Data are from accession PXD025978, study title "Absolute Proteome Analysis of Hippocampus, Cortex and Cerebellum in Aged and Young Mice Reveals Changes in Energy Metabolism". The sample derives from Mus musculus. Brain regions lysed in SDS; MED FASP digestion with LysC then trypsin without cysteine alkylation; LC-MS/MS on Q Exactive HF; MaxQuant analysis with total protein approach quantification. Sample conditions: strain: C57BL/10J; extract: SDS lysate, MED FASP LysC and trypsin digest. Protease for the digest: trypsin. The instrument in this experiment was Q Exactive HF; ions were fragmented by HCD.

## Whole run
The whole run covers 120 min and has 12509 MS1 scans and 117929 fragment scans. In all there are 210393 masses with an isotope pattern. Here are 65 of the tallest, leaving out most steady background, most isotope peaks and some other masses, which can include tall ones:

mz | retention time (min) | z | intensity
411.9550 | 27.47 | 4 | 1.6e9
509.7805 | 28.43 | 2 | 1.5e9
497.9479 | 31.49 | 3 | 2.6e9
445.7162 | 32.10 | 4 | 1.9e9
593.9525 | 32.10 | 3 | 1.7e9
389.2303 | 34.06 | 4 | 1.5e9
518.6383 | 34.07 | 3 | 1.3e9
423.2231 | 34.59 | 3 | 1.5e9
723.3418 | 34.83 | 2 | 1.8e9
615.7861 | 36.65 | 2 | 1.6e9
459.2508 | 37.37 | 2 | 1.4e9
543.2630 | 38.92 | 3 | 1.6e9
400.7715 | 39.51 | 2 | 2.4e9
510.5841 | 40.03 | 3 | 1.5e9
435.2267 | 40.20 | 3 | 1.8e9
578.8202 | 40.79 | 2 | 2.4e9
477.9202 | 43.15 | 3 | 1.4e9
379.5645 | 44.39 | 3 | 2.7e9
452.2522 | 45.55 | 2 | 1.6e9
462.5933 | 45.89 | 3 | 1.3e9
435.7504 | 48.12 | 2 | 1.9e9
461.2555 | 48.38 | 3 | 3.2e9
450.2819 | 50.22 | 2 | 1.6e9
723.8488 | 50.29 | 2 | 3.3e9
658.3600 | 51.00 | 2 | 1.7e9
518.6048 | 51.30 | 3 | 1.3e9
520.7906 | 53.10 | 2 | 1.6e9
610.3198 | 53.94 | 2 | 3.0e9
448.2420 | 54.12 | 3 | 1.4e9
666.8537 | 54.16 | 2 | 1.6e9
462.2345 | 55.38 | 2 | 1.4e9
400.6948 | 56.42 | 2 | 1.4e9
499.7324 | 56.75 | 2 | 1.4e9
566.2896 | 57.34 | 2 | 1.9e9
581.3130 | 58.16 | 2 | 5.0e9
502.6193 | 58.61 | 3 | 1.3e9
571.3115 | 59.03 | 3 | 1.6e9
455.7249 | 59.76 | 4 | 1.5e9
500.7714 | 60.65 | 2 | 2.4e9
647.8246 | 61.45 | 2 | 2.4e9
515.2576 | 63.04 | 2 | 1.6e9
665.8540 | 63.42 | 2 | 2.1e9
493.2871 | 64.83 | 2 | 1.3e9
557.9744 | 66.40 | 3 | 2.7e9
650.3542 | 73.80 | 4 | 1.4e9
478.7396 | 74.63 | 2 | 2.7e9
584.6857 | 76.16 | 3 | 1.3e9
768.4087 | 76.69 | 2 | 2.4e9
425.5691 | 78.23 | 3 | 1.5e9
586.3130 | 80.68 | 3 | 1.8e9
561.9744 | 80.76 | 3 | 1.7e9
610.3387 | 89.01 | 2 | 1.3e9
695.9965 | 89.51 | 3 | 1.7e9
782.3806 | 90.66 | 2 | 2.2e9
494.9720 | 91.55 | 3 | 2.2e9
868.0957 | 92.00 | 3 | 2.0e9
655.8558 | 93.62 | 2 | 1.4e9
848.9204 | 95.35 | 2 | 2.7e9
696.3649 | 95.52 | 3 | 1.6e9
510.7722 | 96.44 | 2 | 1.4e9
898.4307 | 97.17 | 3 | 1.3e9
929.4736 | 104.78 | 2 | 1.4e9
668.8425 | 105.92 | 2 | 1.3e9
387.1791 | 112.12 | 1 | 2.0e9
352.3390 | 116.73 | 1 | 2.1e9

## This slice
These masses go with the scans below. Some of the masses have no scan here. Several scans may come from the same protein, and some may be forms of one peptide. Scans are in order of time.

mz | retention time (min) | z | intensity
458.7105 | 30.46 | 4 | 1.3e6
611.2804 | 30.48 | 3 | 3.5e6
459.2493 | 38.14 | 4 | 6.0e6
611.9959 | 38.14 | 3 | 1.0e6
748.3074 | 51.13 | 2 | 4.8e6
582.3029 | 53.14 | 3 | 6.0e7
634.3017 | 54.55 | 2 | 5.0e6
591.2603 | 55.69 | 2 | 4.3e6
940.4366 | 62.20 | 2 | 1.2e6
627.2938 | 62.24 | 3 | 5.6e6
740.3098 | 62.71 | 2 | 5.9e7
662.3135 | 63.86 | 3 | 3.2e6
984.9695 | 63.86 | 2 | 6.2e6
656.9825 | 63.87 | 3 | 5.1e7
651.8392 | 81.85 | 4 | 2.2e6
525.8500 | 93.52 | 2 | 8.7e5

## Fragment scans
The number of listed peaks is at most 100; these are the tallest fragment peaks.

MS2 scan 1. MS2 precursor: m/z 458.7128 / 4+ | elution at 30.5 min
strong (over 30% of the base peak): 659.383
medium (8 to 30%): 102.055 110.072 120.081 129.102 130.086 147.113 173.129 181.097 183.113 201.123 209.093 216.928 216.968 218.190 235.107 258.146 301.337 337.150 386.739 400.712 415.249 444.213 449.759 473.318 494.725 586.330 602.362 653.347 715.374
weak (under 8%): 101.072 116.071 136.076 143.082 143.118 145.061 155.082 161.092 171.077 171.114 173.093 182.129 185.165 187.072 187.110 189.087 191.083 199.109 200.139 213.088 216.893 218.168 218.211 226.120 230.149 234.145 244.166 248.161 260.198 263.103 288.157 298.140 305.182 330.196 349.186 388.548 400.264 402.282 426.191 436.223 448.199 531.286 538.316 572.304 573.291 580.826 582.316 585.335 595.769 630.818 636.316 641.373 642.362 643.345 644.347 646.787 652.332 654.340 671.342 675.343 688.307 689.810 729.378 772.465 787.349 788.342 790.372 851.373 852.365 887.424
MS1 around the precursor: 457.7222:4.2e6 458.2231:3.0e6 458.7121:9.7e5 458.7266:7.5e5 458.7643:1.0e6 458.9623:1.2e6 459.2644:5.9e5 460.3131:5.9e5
Fragment ions:
- y1 +K, 147.113
- y2 +T, 248.161
- y3 +G, 305.182
- y4 +M, 436.223
- y5 +H, 573.291
- y6 +N[+0.9840], 688.307
- y7 +Y, 851.373
- y7++, 426.191
- y8++ +H, 494.725
- y10++ +TT, 595.769
- y12++ +ST, 689.810
- y1-H2O, 129.102
- y1-NH3, 130.086
- y2-H2O, 230.149
- y2-NH3++, 116.071
- y3-NH3, 288.157
- b2-H2O, 209.093
- b3-H2O, 337.150
- a1, 102.055
- a2, 199.109
- Q immonium, 101.072
- H immonium, 110.072
- Y immonium, 136.076
Shortlist:
#1 EPQVSTTTHYN[+0.9840]HMGTK, probability 98%
From: Receptor-type tyrosine-protein phosphatase zeta (Ptprz1, B9EKR1)

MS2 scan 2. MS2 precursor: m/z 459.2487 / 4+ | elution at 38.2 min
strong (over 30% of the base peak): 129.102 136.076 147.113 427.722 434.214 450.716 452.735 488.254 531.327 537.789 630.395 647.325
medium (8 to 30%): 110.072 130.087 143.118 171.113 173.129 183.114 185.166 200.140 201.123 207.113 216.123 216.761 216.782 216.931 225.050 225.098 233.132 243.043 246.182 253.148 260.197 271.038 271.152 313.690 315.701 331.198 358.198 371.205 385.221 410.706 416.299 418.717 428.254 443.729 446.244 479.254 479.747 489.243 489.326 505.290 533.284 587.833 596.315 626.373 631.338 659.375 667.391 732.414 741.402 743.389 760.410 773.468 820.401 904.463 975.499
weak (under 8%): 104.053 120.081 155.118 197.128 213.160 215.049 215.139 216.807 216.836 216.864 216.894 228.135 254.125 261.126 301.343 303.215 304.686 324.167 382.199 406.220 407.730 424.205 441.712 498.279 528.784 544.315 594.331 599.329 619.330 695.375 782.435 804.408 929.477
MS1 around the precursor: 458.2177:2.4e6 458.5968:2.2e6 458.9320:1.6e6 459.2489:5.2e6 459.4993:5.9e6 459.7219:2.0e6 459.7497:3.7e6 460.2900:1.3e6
Fragment ions:
- y1 +K, 147.113
- y2 +V, 246.182
- y5 +HSR, 626.373
- y5++, 313.690
- y6 +D, 741.402
- y6++, 371.205
- y7 +Y, 904.463
- y7++, 452.735
- y8 +A, 975.499
- y8++, 488.254
- y9++ +V, 537.789
- y10++ +I, 594.331
- b2 +NR, 271.152
- b3 +Y, 434.214
- b4 +V, 533.284
- b5 +N, 647.325
- b5++, 324.167
- b6 +I, 760.410
- y1-H2O, 129.102
- y1-NH3, 130.087
- y5-H2O++, 304.686
- y7-H2O++, 443.729
- y8-H2O++, 479.254
- y9-H2O++, 528.784
- b2-NH3, 254.125
- b6-NH3, 743.389
- a3, 406.220
- a4, 505.290
- a5, 619.330
- a6, 732.414
- internal-VA-CO, 143.118
- internal-VA, 171.113
- internal-IV-CO, 185.166
- internal-NI-CO, 200.140
- internal-IV, 213.160
- internal-HS, 225.098
- internal-NI, 228.135
- H immonium, 110.072
- Y immonium, 136.076
Shortlist:
#1 NRYVNIVAYDHSRVK, probability 99%
From: Receptor-type tyrosine-protein phosphatase zeta (Ptprz1, B9EKR1)

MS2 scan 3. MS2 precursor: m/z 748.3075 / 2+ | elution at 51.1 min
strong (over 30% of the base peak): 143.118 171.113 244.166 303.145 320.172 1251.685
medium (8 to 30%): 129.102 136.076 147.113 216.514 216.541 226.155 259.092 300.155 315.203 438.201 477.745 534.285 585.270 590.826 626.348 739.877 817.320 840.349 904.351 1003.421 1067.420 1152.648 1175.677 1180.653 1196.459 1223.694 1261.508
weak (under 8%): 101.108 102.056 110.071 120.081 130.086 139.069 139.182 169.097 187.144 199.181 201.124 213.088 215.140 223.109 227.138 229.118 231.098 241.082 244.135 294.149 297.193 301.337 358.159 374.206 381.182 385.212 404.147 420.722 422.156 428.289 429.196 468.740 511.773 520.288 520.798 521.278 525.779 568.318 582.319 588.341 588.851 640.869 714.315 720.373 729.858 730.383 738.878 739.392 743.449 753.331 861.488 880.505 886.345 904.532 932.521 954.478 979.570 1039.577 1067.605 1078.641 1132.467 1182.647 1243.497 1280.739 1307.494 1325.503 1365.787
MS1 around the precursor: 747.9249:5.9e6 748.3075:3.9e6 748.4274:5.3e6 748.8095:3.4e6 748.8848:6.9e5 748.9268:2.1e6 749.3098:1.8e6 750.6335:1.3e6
Fragment ions:
- y1 +K, 147.113
- y2 +M[+15.9949], 294.149
- y3 +S, 381.182
- y4 +G, 438.201
- y5 +F, 585.270
- y6 +E, 714.315
- y7 +C, 817.320
- y8 +S, 904.351
- y9 +Y, 1067.420
- y10 +E, 1196.459
- y11 +E, 1325.503
- b2 +AV, 171.113
- b3 +E, 300.155
- b4 +E, 429.196
- y1-H2O, 129.102
- y1-NH3, 130.086
- y4-CH4SO, 374.206
- y8-H2O, 886.345
- y9-CH4SO, 1003.421
- y10-CH4SO, 1132.467
- y11-CH4SO, 1261.508
- y11-H2O, 1307.494
- a2, 143.118
- internal-VEE, 358.159
- internal-EEY-H2O, 404.147
- internal-EEY, 422.156
- K immonium, 101.108
- E immonium, 102.056
- F immonium, 120.081
- Y immonium, 136.076
Shortlist:
#1 AVEEYSCEFGSM[+15.9949]K, probability 99%
From: Solute carrier family 25 member 3 (Slc25a3, Q8VEM8)

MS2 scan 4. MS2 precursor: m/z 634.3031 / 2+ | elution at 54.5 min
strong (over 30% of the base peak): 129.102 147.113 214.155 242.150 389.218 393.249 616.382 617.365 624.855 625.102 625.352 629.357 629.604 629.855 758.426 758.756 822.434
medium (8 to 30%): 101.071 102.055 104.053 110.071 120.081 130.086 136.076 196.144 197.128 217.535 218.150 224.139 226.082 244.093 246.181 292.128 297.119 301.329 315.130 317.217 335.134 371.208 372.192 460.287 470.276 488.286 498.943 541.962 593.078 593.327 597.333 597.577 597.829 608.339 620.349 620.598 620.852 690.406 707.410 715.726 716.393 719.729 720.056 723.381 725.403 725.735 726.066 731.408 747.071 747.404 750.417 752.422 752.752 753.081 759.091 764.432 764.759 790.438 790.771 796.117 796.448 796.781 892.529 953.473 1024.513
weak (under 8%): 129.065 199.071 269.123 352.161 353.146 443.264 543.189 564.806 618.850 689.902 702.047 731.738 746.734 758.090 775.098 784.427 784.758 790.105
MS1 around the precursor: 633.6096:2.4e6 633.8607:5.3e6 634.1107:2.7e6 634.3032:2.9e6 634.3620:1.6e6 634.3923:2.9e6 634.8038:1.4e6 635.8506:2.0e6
Fragment ions:
- y1 +K, 147.113
- y2 +A, 218.150
- y3 +V, 317.217
- y5 +YQ, 608.339
- y6 +V, 707.410
- y7 +D, 822.434
- y8 +M, 953.473
- y9 +A, 1024.513
- b2 +EN, 244.093
- b3 +A, 315.130
- y1-H2O, 129.102
- y1-NH3, 130.086
- b2-H2O, 226.082
- b3-H2O, 297.119
- b5-H2O, 543.189
- a1, 102.055
- Q immonium, 101.071
- M immonium, 104.053
- Y immonium, 136.076
Shortlist:
#1 ENAMDVYQVAK, probability 99%
From: Receptor-type tyrosine-protein phosphatase zeta (Ptprz1, B9EKR1)

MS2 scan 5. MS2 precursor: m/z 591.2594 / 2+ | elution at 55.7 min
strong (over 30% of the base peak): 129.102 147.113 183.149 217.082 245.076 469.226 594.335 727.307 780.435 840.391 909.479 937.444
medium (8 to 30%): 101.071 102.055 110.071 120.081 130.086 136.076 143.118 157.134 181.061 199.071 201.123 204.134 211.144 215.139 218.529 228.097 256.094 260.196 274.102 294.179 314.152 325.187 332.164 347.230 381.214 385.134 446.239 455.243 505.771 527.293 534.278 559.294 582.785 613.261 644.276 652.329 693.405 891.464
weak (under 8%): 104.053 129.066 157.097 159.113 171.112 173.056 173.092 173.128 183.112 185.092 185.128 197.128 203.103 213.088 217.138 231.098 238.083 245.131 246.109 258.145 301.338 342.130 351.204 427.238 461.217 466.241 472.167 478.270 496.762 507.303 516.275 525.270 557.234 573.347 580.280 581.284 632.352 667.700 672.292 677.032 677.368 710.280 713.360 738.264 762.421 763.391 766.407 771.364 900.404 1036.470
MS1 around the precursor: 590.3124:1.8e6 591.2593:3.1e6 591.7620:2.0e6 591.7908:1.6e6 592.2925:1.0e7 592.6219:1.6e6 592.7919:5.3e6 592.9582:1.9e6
Fragment ions:
- y1 +K, 147.113
- y2 +F, 294.179
- y3 +S, 381.214
- y5 +CE, 613.261
- y6 +N, 727.307
- y7 +I, 840.391
- y8 +P, 937.444
- y8++, 469.226
- b2 +DE, 245.076
- b3 +P, 342.130
- y1-H2O, 129.102
- y1-NH3, 130.086
- y6-NH3, 710.280
- a2, 217.082
- internal-PIN, 325.187
- internal-PINCE, 557.234
- E immonium, 102.055
- F immonium, 120.081
Shortlist:
#1 DEPINCESFK, probability 99%
From: Receptor-type tyrosine-protein phosphatase zeta (Ptprz1, B9EKR1)

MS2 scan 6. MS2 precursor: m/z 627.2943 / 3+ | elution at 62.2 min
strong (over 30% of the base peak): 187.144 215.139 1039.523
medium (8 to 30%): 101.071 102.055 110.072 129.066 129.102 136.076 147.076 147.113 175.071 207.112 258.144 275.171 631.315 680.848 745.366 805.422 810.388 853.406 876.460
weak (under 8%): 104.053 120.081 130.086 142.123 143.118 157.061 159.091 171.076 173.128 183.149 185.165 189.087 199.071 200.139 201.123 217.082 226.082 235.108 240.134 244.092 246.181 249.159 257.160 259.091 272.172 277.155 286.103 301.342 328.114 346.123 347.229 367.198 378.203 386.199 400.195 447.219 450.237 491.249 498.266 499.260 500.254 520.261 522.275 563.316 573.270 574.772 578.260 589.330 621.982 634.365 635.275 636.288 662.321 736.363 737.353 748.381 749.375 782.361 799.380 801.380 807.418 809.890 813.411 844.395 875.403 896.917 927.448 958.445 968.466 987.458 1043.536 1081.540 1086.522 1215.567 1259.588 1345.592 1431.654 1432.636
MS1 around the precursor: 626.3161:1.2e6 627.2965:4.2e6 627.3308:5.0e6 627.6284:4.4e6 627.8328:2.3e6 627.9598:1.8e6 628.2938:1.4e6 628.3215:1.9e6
Fragment ions:
- y1 +K, 147.113
- y2 +Q, 275.171
- y4 +GD, 447.219
- y5 +M, 578.260
- y6 +G, 635.275
- y10++, 574.772
- y11++ +L, 631.315
- y12++ +V, 680.848
- y13++ +E, 745.366
- y14++ +E, 809.890
- y15++ +S, 853.406
- y16++ +S, 896.917
- b2 +SS, 175.071
- y1-H2O, 129.102
- y1-NH3, 130.086
- y2-H2O, 257.160
- y2-NH3, 258.144
- y13-H2O++, 736.363
- y14-NH3++, 801.380
- y15-H2O++, 844.395
- b2-H2O, 157.061
- b3-H2O, 244.092
- a2, 147.076
- internal-SEE-H2O, 328.114
- internal-SEE, 346.123
- Q immonium, 101.071
- E immonium, 102.055
- M immonium, 104.053
- y14++ 13C, 810.388
Shortlist:
#1 SSSEEVLERDLGMGDQK, probability 99%
From: Sodium/hydrogen exchanger 7 (Slc9a7, Q8BLV3)

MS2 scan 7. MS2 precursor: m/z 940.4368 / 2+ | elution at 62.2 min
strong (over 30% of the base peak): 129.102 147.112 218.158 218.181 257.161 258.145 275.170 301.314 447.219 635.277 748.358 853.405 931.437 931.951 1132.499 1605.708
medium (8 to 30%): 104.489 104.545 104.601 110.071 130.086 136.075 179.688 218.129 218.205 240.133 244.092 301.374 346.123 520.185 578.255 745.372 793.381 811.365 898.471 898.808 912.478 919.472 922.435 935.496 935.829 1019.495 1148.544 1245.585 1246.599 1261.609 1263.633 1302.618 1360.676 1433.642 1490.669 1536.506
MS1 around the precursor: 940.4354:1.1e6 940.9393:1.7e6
The same neutral mass as scan 6, at another charge and at about the same time. The peaks in common include scan 6's y1, y2, y4, y5, y6, y13++ and y15++.
Fragment ions:
- y1 +K, 147.112
- y2 +Q, 275.170
- y4 +GD, 447.219
- y5 +M, 578.255
- y6 +G, 635.277
- y7 +L, 748.358
- y9 +RD, 1019.495
- y10 +E, 1148.544
- y11 +L, 1261.609
- y12 +V, 1360.676
- y13++ +E, 745.372
- y15++ +SE, 853.405
- b5, 520.185
- b10, 1132.499
- b11 +L, 1245.585
- b12 +G, 1302.618
- b13 +M, 1433.642
- b14 +G, 1490.669
- b15 +D, 1605.708
- y1-H2O, 129.102
- y1-NH3, 130.086
- y2-H2O, 257.161
- y2-NH3, 258.145
- b3-H2O, 244.092
- p-H2O++, 931.437
- internal-SEE, 346.123
Shortlist:
#1 SSSEEVLERDLGMGDQK, probability 99%
From: Sodium/hydrogen exchanger 7 (Slc9a7, Q8BLV3)

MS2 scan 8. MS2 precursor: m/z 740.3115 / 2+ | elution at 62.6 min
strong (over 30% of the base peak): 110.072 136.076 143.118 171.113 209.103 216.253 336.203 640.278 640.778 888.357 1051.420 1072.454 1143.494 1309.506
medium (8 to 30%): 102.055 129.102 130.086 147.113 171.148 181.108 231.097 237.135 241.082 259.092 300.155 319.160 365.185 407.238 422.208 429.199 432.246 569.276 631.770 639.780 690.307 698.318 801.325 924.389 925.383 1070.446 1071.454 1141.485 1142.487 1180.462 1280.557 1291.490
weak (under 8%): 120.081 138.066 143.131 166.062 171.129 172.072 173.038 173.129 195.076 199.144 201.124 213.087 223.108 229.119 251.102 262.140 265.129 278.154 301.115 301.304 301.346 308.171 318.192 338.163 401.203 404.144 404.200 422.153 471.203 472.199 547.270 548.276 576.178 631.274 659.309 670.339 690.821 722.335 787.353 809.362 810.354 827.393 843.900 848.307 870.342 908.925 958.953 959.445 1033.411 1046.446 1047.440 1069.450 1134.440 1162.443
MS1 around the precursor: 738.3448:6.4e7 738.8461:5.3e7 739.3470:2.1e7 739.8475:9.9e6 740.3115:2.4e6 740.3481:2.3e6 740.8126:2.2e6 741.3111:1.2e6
Against scan 3, the neutral mass is about 15.99 Da lighter. The peaks in common include scan 3's b2, b3, b4 and y1. Moved by the same mass: that scan's y2 to 278.154, y3 to 365.185, y4 to 422.208, y5 to 569.276, y6 to 698.318.
Fragment ions:
- y1 +K, 147.113
- y2 +M, 278.154
- y3 +S, 365.185
- y4 +G, 422.208
- y5 +F, 569.276
- y6 +E, 698.318
- y7 +C, 801.325
- y8 +S, 888.357
- y9 +Y, 1051.420
- y10 +E, 1180.462
- y11 +E, 1309.506
- b2 +AV, 171.113
- b3 +E, 300.155
- b4 +E, 429.199
- y1-H2O, 129.102
- y1-NH3, 130.086
- y4-H2O, 404.200
- y8-H2O, 870.342
- y9-H2O, 1033.411
- y10-H2O, 1162.443
- y11-H2O, 1291.490
- a2, 143.118
- a4, 401.203
- internal-EEY-H2O, 404.144
- internal-EEY, 422.153
- E immonium, 102.055
- F immonium, 120.081
- Y immonium, 136.076
Shortlist:
#1 AVEEYSCEFGSMK, probability 99%
From: Solute carrier family 25 member 3 (Slc25a3, Q8VEM8)

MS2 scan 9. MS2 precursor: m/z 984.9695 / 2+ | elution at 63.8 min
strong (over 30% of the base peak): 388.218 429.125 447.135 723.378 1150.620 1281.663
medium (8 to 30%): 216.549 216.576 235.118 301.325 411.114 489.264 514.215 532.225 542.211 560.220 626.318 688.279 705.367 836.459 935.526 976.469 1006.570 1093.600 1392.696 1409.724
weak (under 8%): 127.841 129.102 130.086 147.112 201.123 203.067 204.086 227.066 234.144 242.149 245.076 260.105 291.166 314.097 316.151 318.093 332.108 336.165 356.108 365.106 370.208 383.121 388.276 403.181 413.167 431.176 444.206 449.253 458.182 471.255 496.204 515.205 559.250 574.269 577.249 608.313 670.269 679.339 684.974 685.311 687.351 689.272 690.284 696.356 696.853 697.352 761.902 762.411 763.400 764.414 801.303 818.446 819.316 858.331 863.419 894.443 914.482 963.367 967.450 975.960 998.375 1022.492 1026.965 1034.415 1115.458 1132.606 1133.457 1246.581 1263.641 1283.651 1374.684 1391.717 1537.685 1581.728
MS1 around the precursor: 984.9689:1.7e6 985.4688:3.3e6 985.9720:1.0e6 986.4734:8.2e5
Fragment ions:
- y1 +K, 147.112
- y2 +S, 234.144
- y3 +G, 291.166
- y4 +P, 388.218
- y5 +T, 489.264
- y6 +H, 626.318
- y7 +P, 723.378
- y8 +L, 836.459
- y9 +V, 935.526
- y10 +A, 1006.570
- y11 +S, 1093.600
- y12 +G, 1150.620
- y13 +M, 1281.663
- y14 +Q, 1409.724
- y14++, 705.367
- y15++ +I, 761.902
- b2 +ED, 245.076
- b3 +S, 332.108
- b4 +D, 447.135
- b5 +I, 560.220
- b6 +Q, 688.279
- b7 +M, 819.316
- b9 +GS, 963.367
- b10 +A, 1034.415
- b15, 1581.728
- y1-H2O, 129.102
- y1-NH3, 130.086
- y4-H2O, 370.208
- y5-H2O, 471.255
- y6-H2O, 608.313
- y8-H2O, 818.446
- y12-H2O, 1132.606
- y13-H2O, 1263.641
- y14-H2O, 1391.717
- y14-NH3, 1392.696
- y14-H2O++, 696.356
- y14-NH3++, 696.853
- b2-H2O, 227.066
- b3-H2O, 314.097
- b4-H2O, 429.125
- b5-H2O, 542.211
- b6-H2O, 670.269
- b7-H2O, 801.303
- b8-H2O, 858.331
- b11-H2O, 1115.458
- a5, 532.225
- p-H2O++, 975.960
- p-NH3++, 976.469
- internal-DS, 203.067
- internal-PH, 235.118
- internal-IQ, 242.149
- internal-QM, 260.105
- internal-SDI, 316.151
- internal-DSD, 318.093
- internal-PHT, 336.165
- internal-DSDI, 431.176
- internal-SDIQ, 444.206
- internal-LPHT, 449.253
- y14-NH3++ 13C, 697.352
Shortlist:
#1 EDSDIQMGSAVLPHTPGSK, probability 99%
From: Receptor-type tyrosine-protein phosphatase zeta (Ptprz1, B9EKR1)

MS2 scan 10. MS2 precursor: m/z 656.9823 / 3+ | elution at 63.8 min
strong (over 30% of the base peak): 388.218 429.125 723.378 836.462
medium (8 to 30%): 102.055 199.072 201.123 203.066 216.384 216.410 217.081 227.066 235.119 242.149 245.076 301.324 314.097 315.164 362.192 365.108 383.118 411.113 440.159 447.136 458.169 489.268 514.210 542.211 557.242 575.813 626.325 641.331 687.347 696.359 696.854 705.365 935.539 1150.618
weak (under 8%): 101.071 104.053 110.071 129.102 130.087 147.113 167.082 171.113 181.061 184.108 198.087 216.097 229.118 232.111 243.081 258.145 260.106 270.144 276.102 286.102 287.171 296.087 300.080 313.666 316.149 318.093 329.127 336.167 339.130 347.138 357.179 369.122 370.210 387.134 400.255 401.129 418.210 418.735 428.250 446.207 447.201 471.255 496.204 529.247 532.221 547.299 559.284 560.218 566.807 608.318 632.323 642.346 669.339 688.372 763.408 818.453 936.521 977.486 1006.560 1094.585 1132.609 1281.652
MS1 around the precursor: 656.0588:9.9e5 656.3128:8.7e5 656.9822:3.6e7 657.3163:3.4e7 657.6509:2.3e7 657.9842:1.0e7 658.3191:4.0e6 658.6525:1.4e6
The same neutral mass as scan 9, at another charge and at about the same time. Recurring here: scan 9's y6, y7, y8, y9, y10, y12, y13 and y14++.
Fragment ions:
- y1 +K, 147.113
- y4 +PGS, 388.218
- y5 +T, 489.268
- y6 +H, 626.325
- y6++, 313.666
- y7 +P, 723.378
- y7++, 362.192
- y8 +L, 836.462
- y8++, 418.735
- y9 +V, 935.539
- y10 +A, 1006.560
- y11++ +S, 547.299
- y12 +G, 1150.618
- y12++, 575.813
- y13 +M, 1281.652
- y13++, 641.331
- y14++ +Q, 705.365
- b2 +ED, 245.076
- b4 +SD, 447.136
- b5 +I, 560.218
- y1-H2O, 129.102
- y1-NH3, 130.087
- y4-H2O, 370.210
- y5-H2O, 471.255
- y6-H2O, 608.318
- y8-H2O, 818.453
- y12-H2O, 1132.609
- y12-H2O++, 566.807
- y13-H2O++, 632.323
- y14-H2O++, 696.359
- y14-NH3++, 696.854
- b2-H2O, 227.066
- b3-H2O, 314.097
- b4-H2O, 429.125
- b5-H2O, 542.211
- a1, 102.055
- a2, 217.081
- a5, 532.221
- internal-AV, 171.113
- internal-GSA-H2O, 198.087
- internal-DI-CO, 201.123
- internal-DS, 203.066
- internal-GSA, 216.097
- internal-DI, 229.118
- internal-QM-CO, 232.111
- internal-PH, 235.119
- internal-IQ, 242.149
- internal-SAV, 258.145
- internal-QM, 260.106
- internal-MGS, 276.102
- internal-DSD-H2O, 300.080
- internal-GSAV, 315.164
- internal-SDI, 316.149
- internal-DSD, 318.093
- internal-PHT, 336.167
- internal-MGSA, 347.138
- internal-DIQ, 357.179
- Q immonium, 101.071
- M immonium, 104.053
- H immonium, 110.071
Shortlist:
#1 EDSDIQMGSAVLPHTPGSK, probability 99%
From: Receptor-type tyrosine-protein phosphatase zeta (Ptprz1, B9EKR1)

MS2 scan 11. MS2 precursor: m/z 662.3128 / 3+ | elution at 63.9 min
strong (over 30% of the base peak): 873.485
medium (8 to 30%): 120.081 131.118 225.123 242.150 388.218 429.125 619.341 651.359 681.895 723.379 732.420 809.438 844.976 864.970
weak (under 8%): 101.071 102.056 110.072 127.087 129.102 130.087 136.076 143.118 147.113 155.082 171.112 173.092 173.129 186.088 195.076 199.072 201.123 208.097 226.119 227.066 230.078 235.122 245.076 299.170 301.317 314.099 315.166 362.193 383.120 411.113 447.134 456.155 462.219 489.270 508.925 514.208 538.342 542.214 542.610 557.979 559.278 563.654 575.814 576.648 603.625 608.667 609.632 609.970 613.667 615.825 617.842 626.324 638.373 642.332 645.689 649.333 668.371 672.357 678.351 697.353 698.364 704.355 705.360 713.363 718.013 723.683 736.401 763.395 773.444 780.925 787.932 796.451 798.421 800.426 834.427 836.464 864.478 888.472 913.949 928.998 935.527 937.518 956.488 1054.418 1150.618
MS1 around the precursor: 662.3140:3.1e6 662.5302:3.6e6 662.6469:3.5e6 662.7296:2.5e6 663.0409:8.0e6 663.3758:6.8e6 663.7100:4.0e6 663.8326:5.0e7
Against scan 10, the neutral mass is about 15.99 Da heavier. Shared peaks include that scan's y5, y6, y7, y7++, y8, y9, y12 and y12++. Shifted by that mass, divided by the ion's charge: that scan's y13++ to 649.333, y14++ to 713.363.
Fragment ions:
- y1 +K, 147.113
- y4 +PGS, 388.218
- y5 +T, 489.270
- y6 +H, 626.324
- y7 +P, 723.379
- y7++, 362.193
- y8 +L, 836.464
- y9 +V, 935.527
- y12 +GSA, 1150.618
- y12++, 575.814
- y13++ +M[+15.9949], 649.333
- y14++ +Q, 713.363
- b2 +ED, 245.076
- b4 +SD, 447.134
- y1-H2O, 129.102
- y1-NH3, 130.087
- y7-H2O, 705.360
- y14-H2O++, 704.355
- b2-H2O, 227.066
- b3-H2O, 314.099
- b4-H2O, 429.125
- b5-H2O, 542.214
- a1, 102.056
- Q immonium, 101.071
- H immonium, 110.072
Shortlist:
#1 EDSDIQM[+15.9949]GSAVLPHTPGSK, probability 99%
From: Receptor-type tyrosine-protein phosphatase zeta (Ptprz1, B9EKR1)

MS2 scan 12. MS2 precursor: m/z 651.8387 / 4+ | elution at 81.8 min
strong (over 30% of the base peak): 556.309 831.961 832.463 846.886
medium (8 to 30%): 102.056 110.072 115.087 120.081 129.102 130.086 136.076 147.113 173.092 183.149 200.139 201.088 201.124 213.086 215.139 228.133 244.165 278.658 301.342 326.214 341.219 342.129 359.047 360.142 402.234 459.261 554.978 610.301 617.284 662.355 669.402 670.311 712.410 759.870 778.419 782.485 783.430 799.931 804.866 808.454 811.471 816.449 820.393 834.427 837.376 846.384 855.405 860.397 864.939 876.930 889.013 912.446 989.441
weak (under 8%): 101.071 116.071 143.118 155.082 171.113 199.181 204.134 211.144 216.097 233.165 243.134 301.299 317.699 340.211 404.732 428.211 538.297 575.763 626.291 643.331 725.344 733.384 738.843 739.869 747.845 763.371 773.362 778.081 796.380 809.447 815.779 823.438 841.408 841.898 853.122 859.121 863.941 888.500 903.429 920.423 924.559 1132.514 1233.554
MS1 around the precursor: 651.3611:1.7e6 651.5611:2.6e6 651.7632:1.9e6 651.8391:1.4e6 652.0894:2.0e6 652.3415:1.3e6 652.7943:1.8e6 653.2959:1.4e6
Fragment ions:
- y1 +K, 147.113
- y2 +G, 204.134
- y4 +PT, 402.234
- y5 +G, 459.261
- y6 +P, 556.309
- y6++, 278.658
- y8 +LI, 782.485
- b3 +ETE, 360.142
- b13++, 747.845
- b14++ +N, 804.866
- y1-H2O, 129.102
- y1-NH3, 130.086
- y6-H2O, 538.297
- b2-H2O, 213.086
- b3-H2O, 342.129
- b13-H2O++, 738.843
- b15-H2O++, 846.384
- b15-NH3++, 846.886
- b16-NH3++, 903.429
- a1, 102.056
- H immonium, 110.072
- Y immonium, 136.076
Shortlist:
#1 ETEVPDSHIHSYVNTLLIPGPTGK, probability 90%
From: Receptor-type tyrosine-protein phosphatase zeta (Ptprz1, B9EKR1)
Probable second peptide in the scan: KKPDPLEIGYQAHLPPESLSQLVSRQPPK, charge 5, m/z 651.36; its peaks: y2 244.165, y3 341.219, y6 712.410, b7 808.454, y8 924.559

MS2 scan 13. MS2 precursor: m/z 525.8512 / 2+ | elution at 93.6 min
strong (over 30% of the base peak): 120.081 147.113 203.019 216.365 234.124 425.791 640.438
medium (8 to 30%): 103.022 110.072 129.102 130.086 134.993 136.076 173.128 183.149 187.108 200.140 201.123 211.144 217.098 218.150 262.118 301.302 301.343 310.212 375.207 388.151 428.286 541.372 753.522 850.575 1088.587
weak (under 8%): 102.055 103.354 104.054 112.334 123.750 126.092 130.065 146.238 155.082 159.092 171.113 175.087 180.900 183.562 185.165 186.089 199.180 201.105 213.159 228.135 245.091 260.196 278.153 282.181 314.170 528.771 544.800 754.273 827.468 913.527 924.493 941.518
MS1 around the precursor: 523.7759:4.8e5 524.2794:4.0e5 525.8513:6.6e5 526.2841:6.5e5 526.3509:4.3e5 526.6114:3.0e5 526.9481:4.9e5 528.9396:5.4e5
Fragment ions:
- y1 +K, 147.113
- y2 +A, 218.150
- y4 +PI, 428.286
- y5 +L, 541.372
- y6 +V, 640.438
- y7 +L, 753.522
- y8 +P, 850.575
- y8++, 425.791
- b2 +LS, 201.123
- y1-H2O, 129.102
- y1-NH3, 130.086
- y2-H2O, 200.140
- a2, 173.128
- internal-PIA, 282.181
- internal-PLV, 310.212
Shortlist:
#1 LSPLVLPIAK, probability 99%
From: Unconventional myosin-XVI (Myo16, Q5DU14)

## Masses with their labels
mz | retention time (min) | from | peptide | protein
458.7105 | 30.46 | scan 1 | EPQVSTTTHYN[+0.9840]HMGTK | Ptprz1
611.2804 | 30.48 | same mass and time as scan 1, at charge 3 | EPQVSTTTHYN[+0.9840]HMGTK | Ptprz1
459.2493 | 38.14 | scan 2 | NRYVNIVAYDHSRVK | Ptprz1
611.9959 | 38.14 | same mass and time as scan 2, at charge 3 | NRYVNIVAYDHSRVK | Ptprz1
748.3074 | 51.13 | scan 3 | AVEEYSCEFGSM[+15.9949]K | Slc25a3
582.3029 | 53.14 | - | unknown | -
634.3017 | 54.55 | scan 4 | ENAMDVYQVAK | Ptprz1
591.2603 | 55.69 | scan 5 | DEPINCESFK | Ptprz1
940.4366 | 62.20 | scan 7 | SSSEEVLERDLGMGDQK | Slc9a7
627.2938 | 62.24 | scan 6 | SSSEEVLERDLGMGDQK | Slc9a7
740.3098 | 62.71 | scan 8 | AVEEYSCEFGSMK | Slc25a3
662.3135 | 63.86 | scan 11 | EDSDIQM[+15.9949]GSAVLPHTPGSK | Ptprz1
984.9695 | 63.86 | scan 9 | EDSDIQMGSAVLPHTPGSK | Ptprz1
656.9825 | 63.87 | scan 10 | EDSDIQMGSAVLPHTPGSK | Ptprz1
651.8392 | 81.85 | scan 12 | ETEVPDSHIHSYVNTLLIPGPTGK | Ptprz1
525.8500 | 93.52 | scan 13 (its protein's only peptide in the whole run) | LSPLVLPIAK | Myo16 (rests on one peptide)

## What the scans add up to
- Scans 1, 2, 4, 5, 9, 10, 11 and 12: 6 peptides of Receptor-type tyrosine-protein phosphatase zeta (Ptprz1, B9EKR1). These scans cover residues 458-473, 1517-1535, 1751-1765, 1994-2017, 2136-2145 and 2243-2253 of its 2312 residues.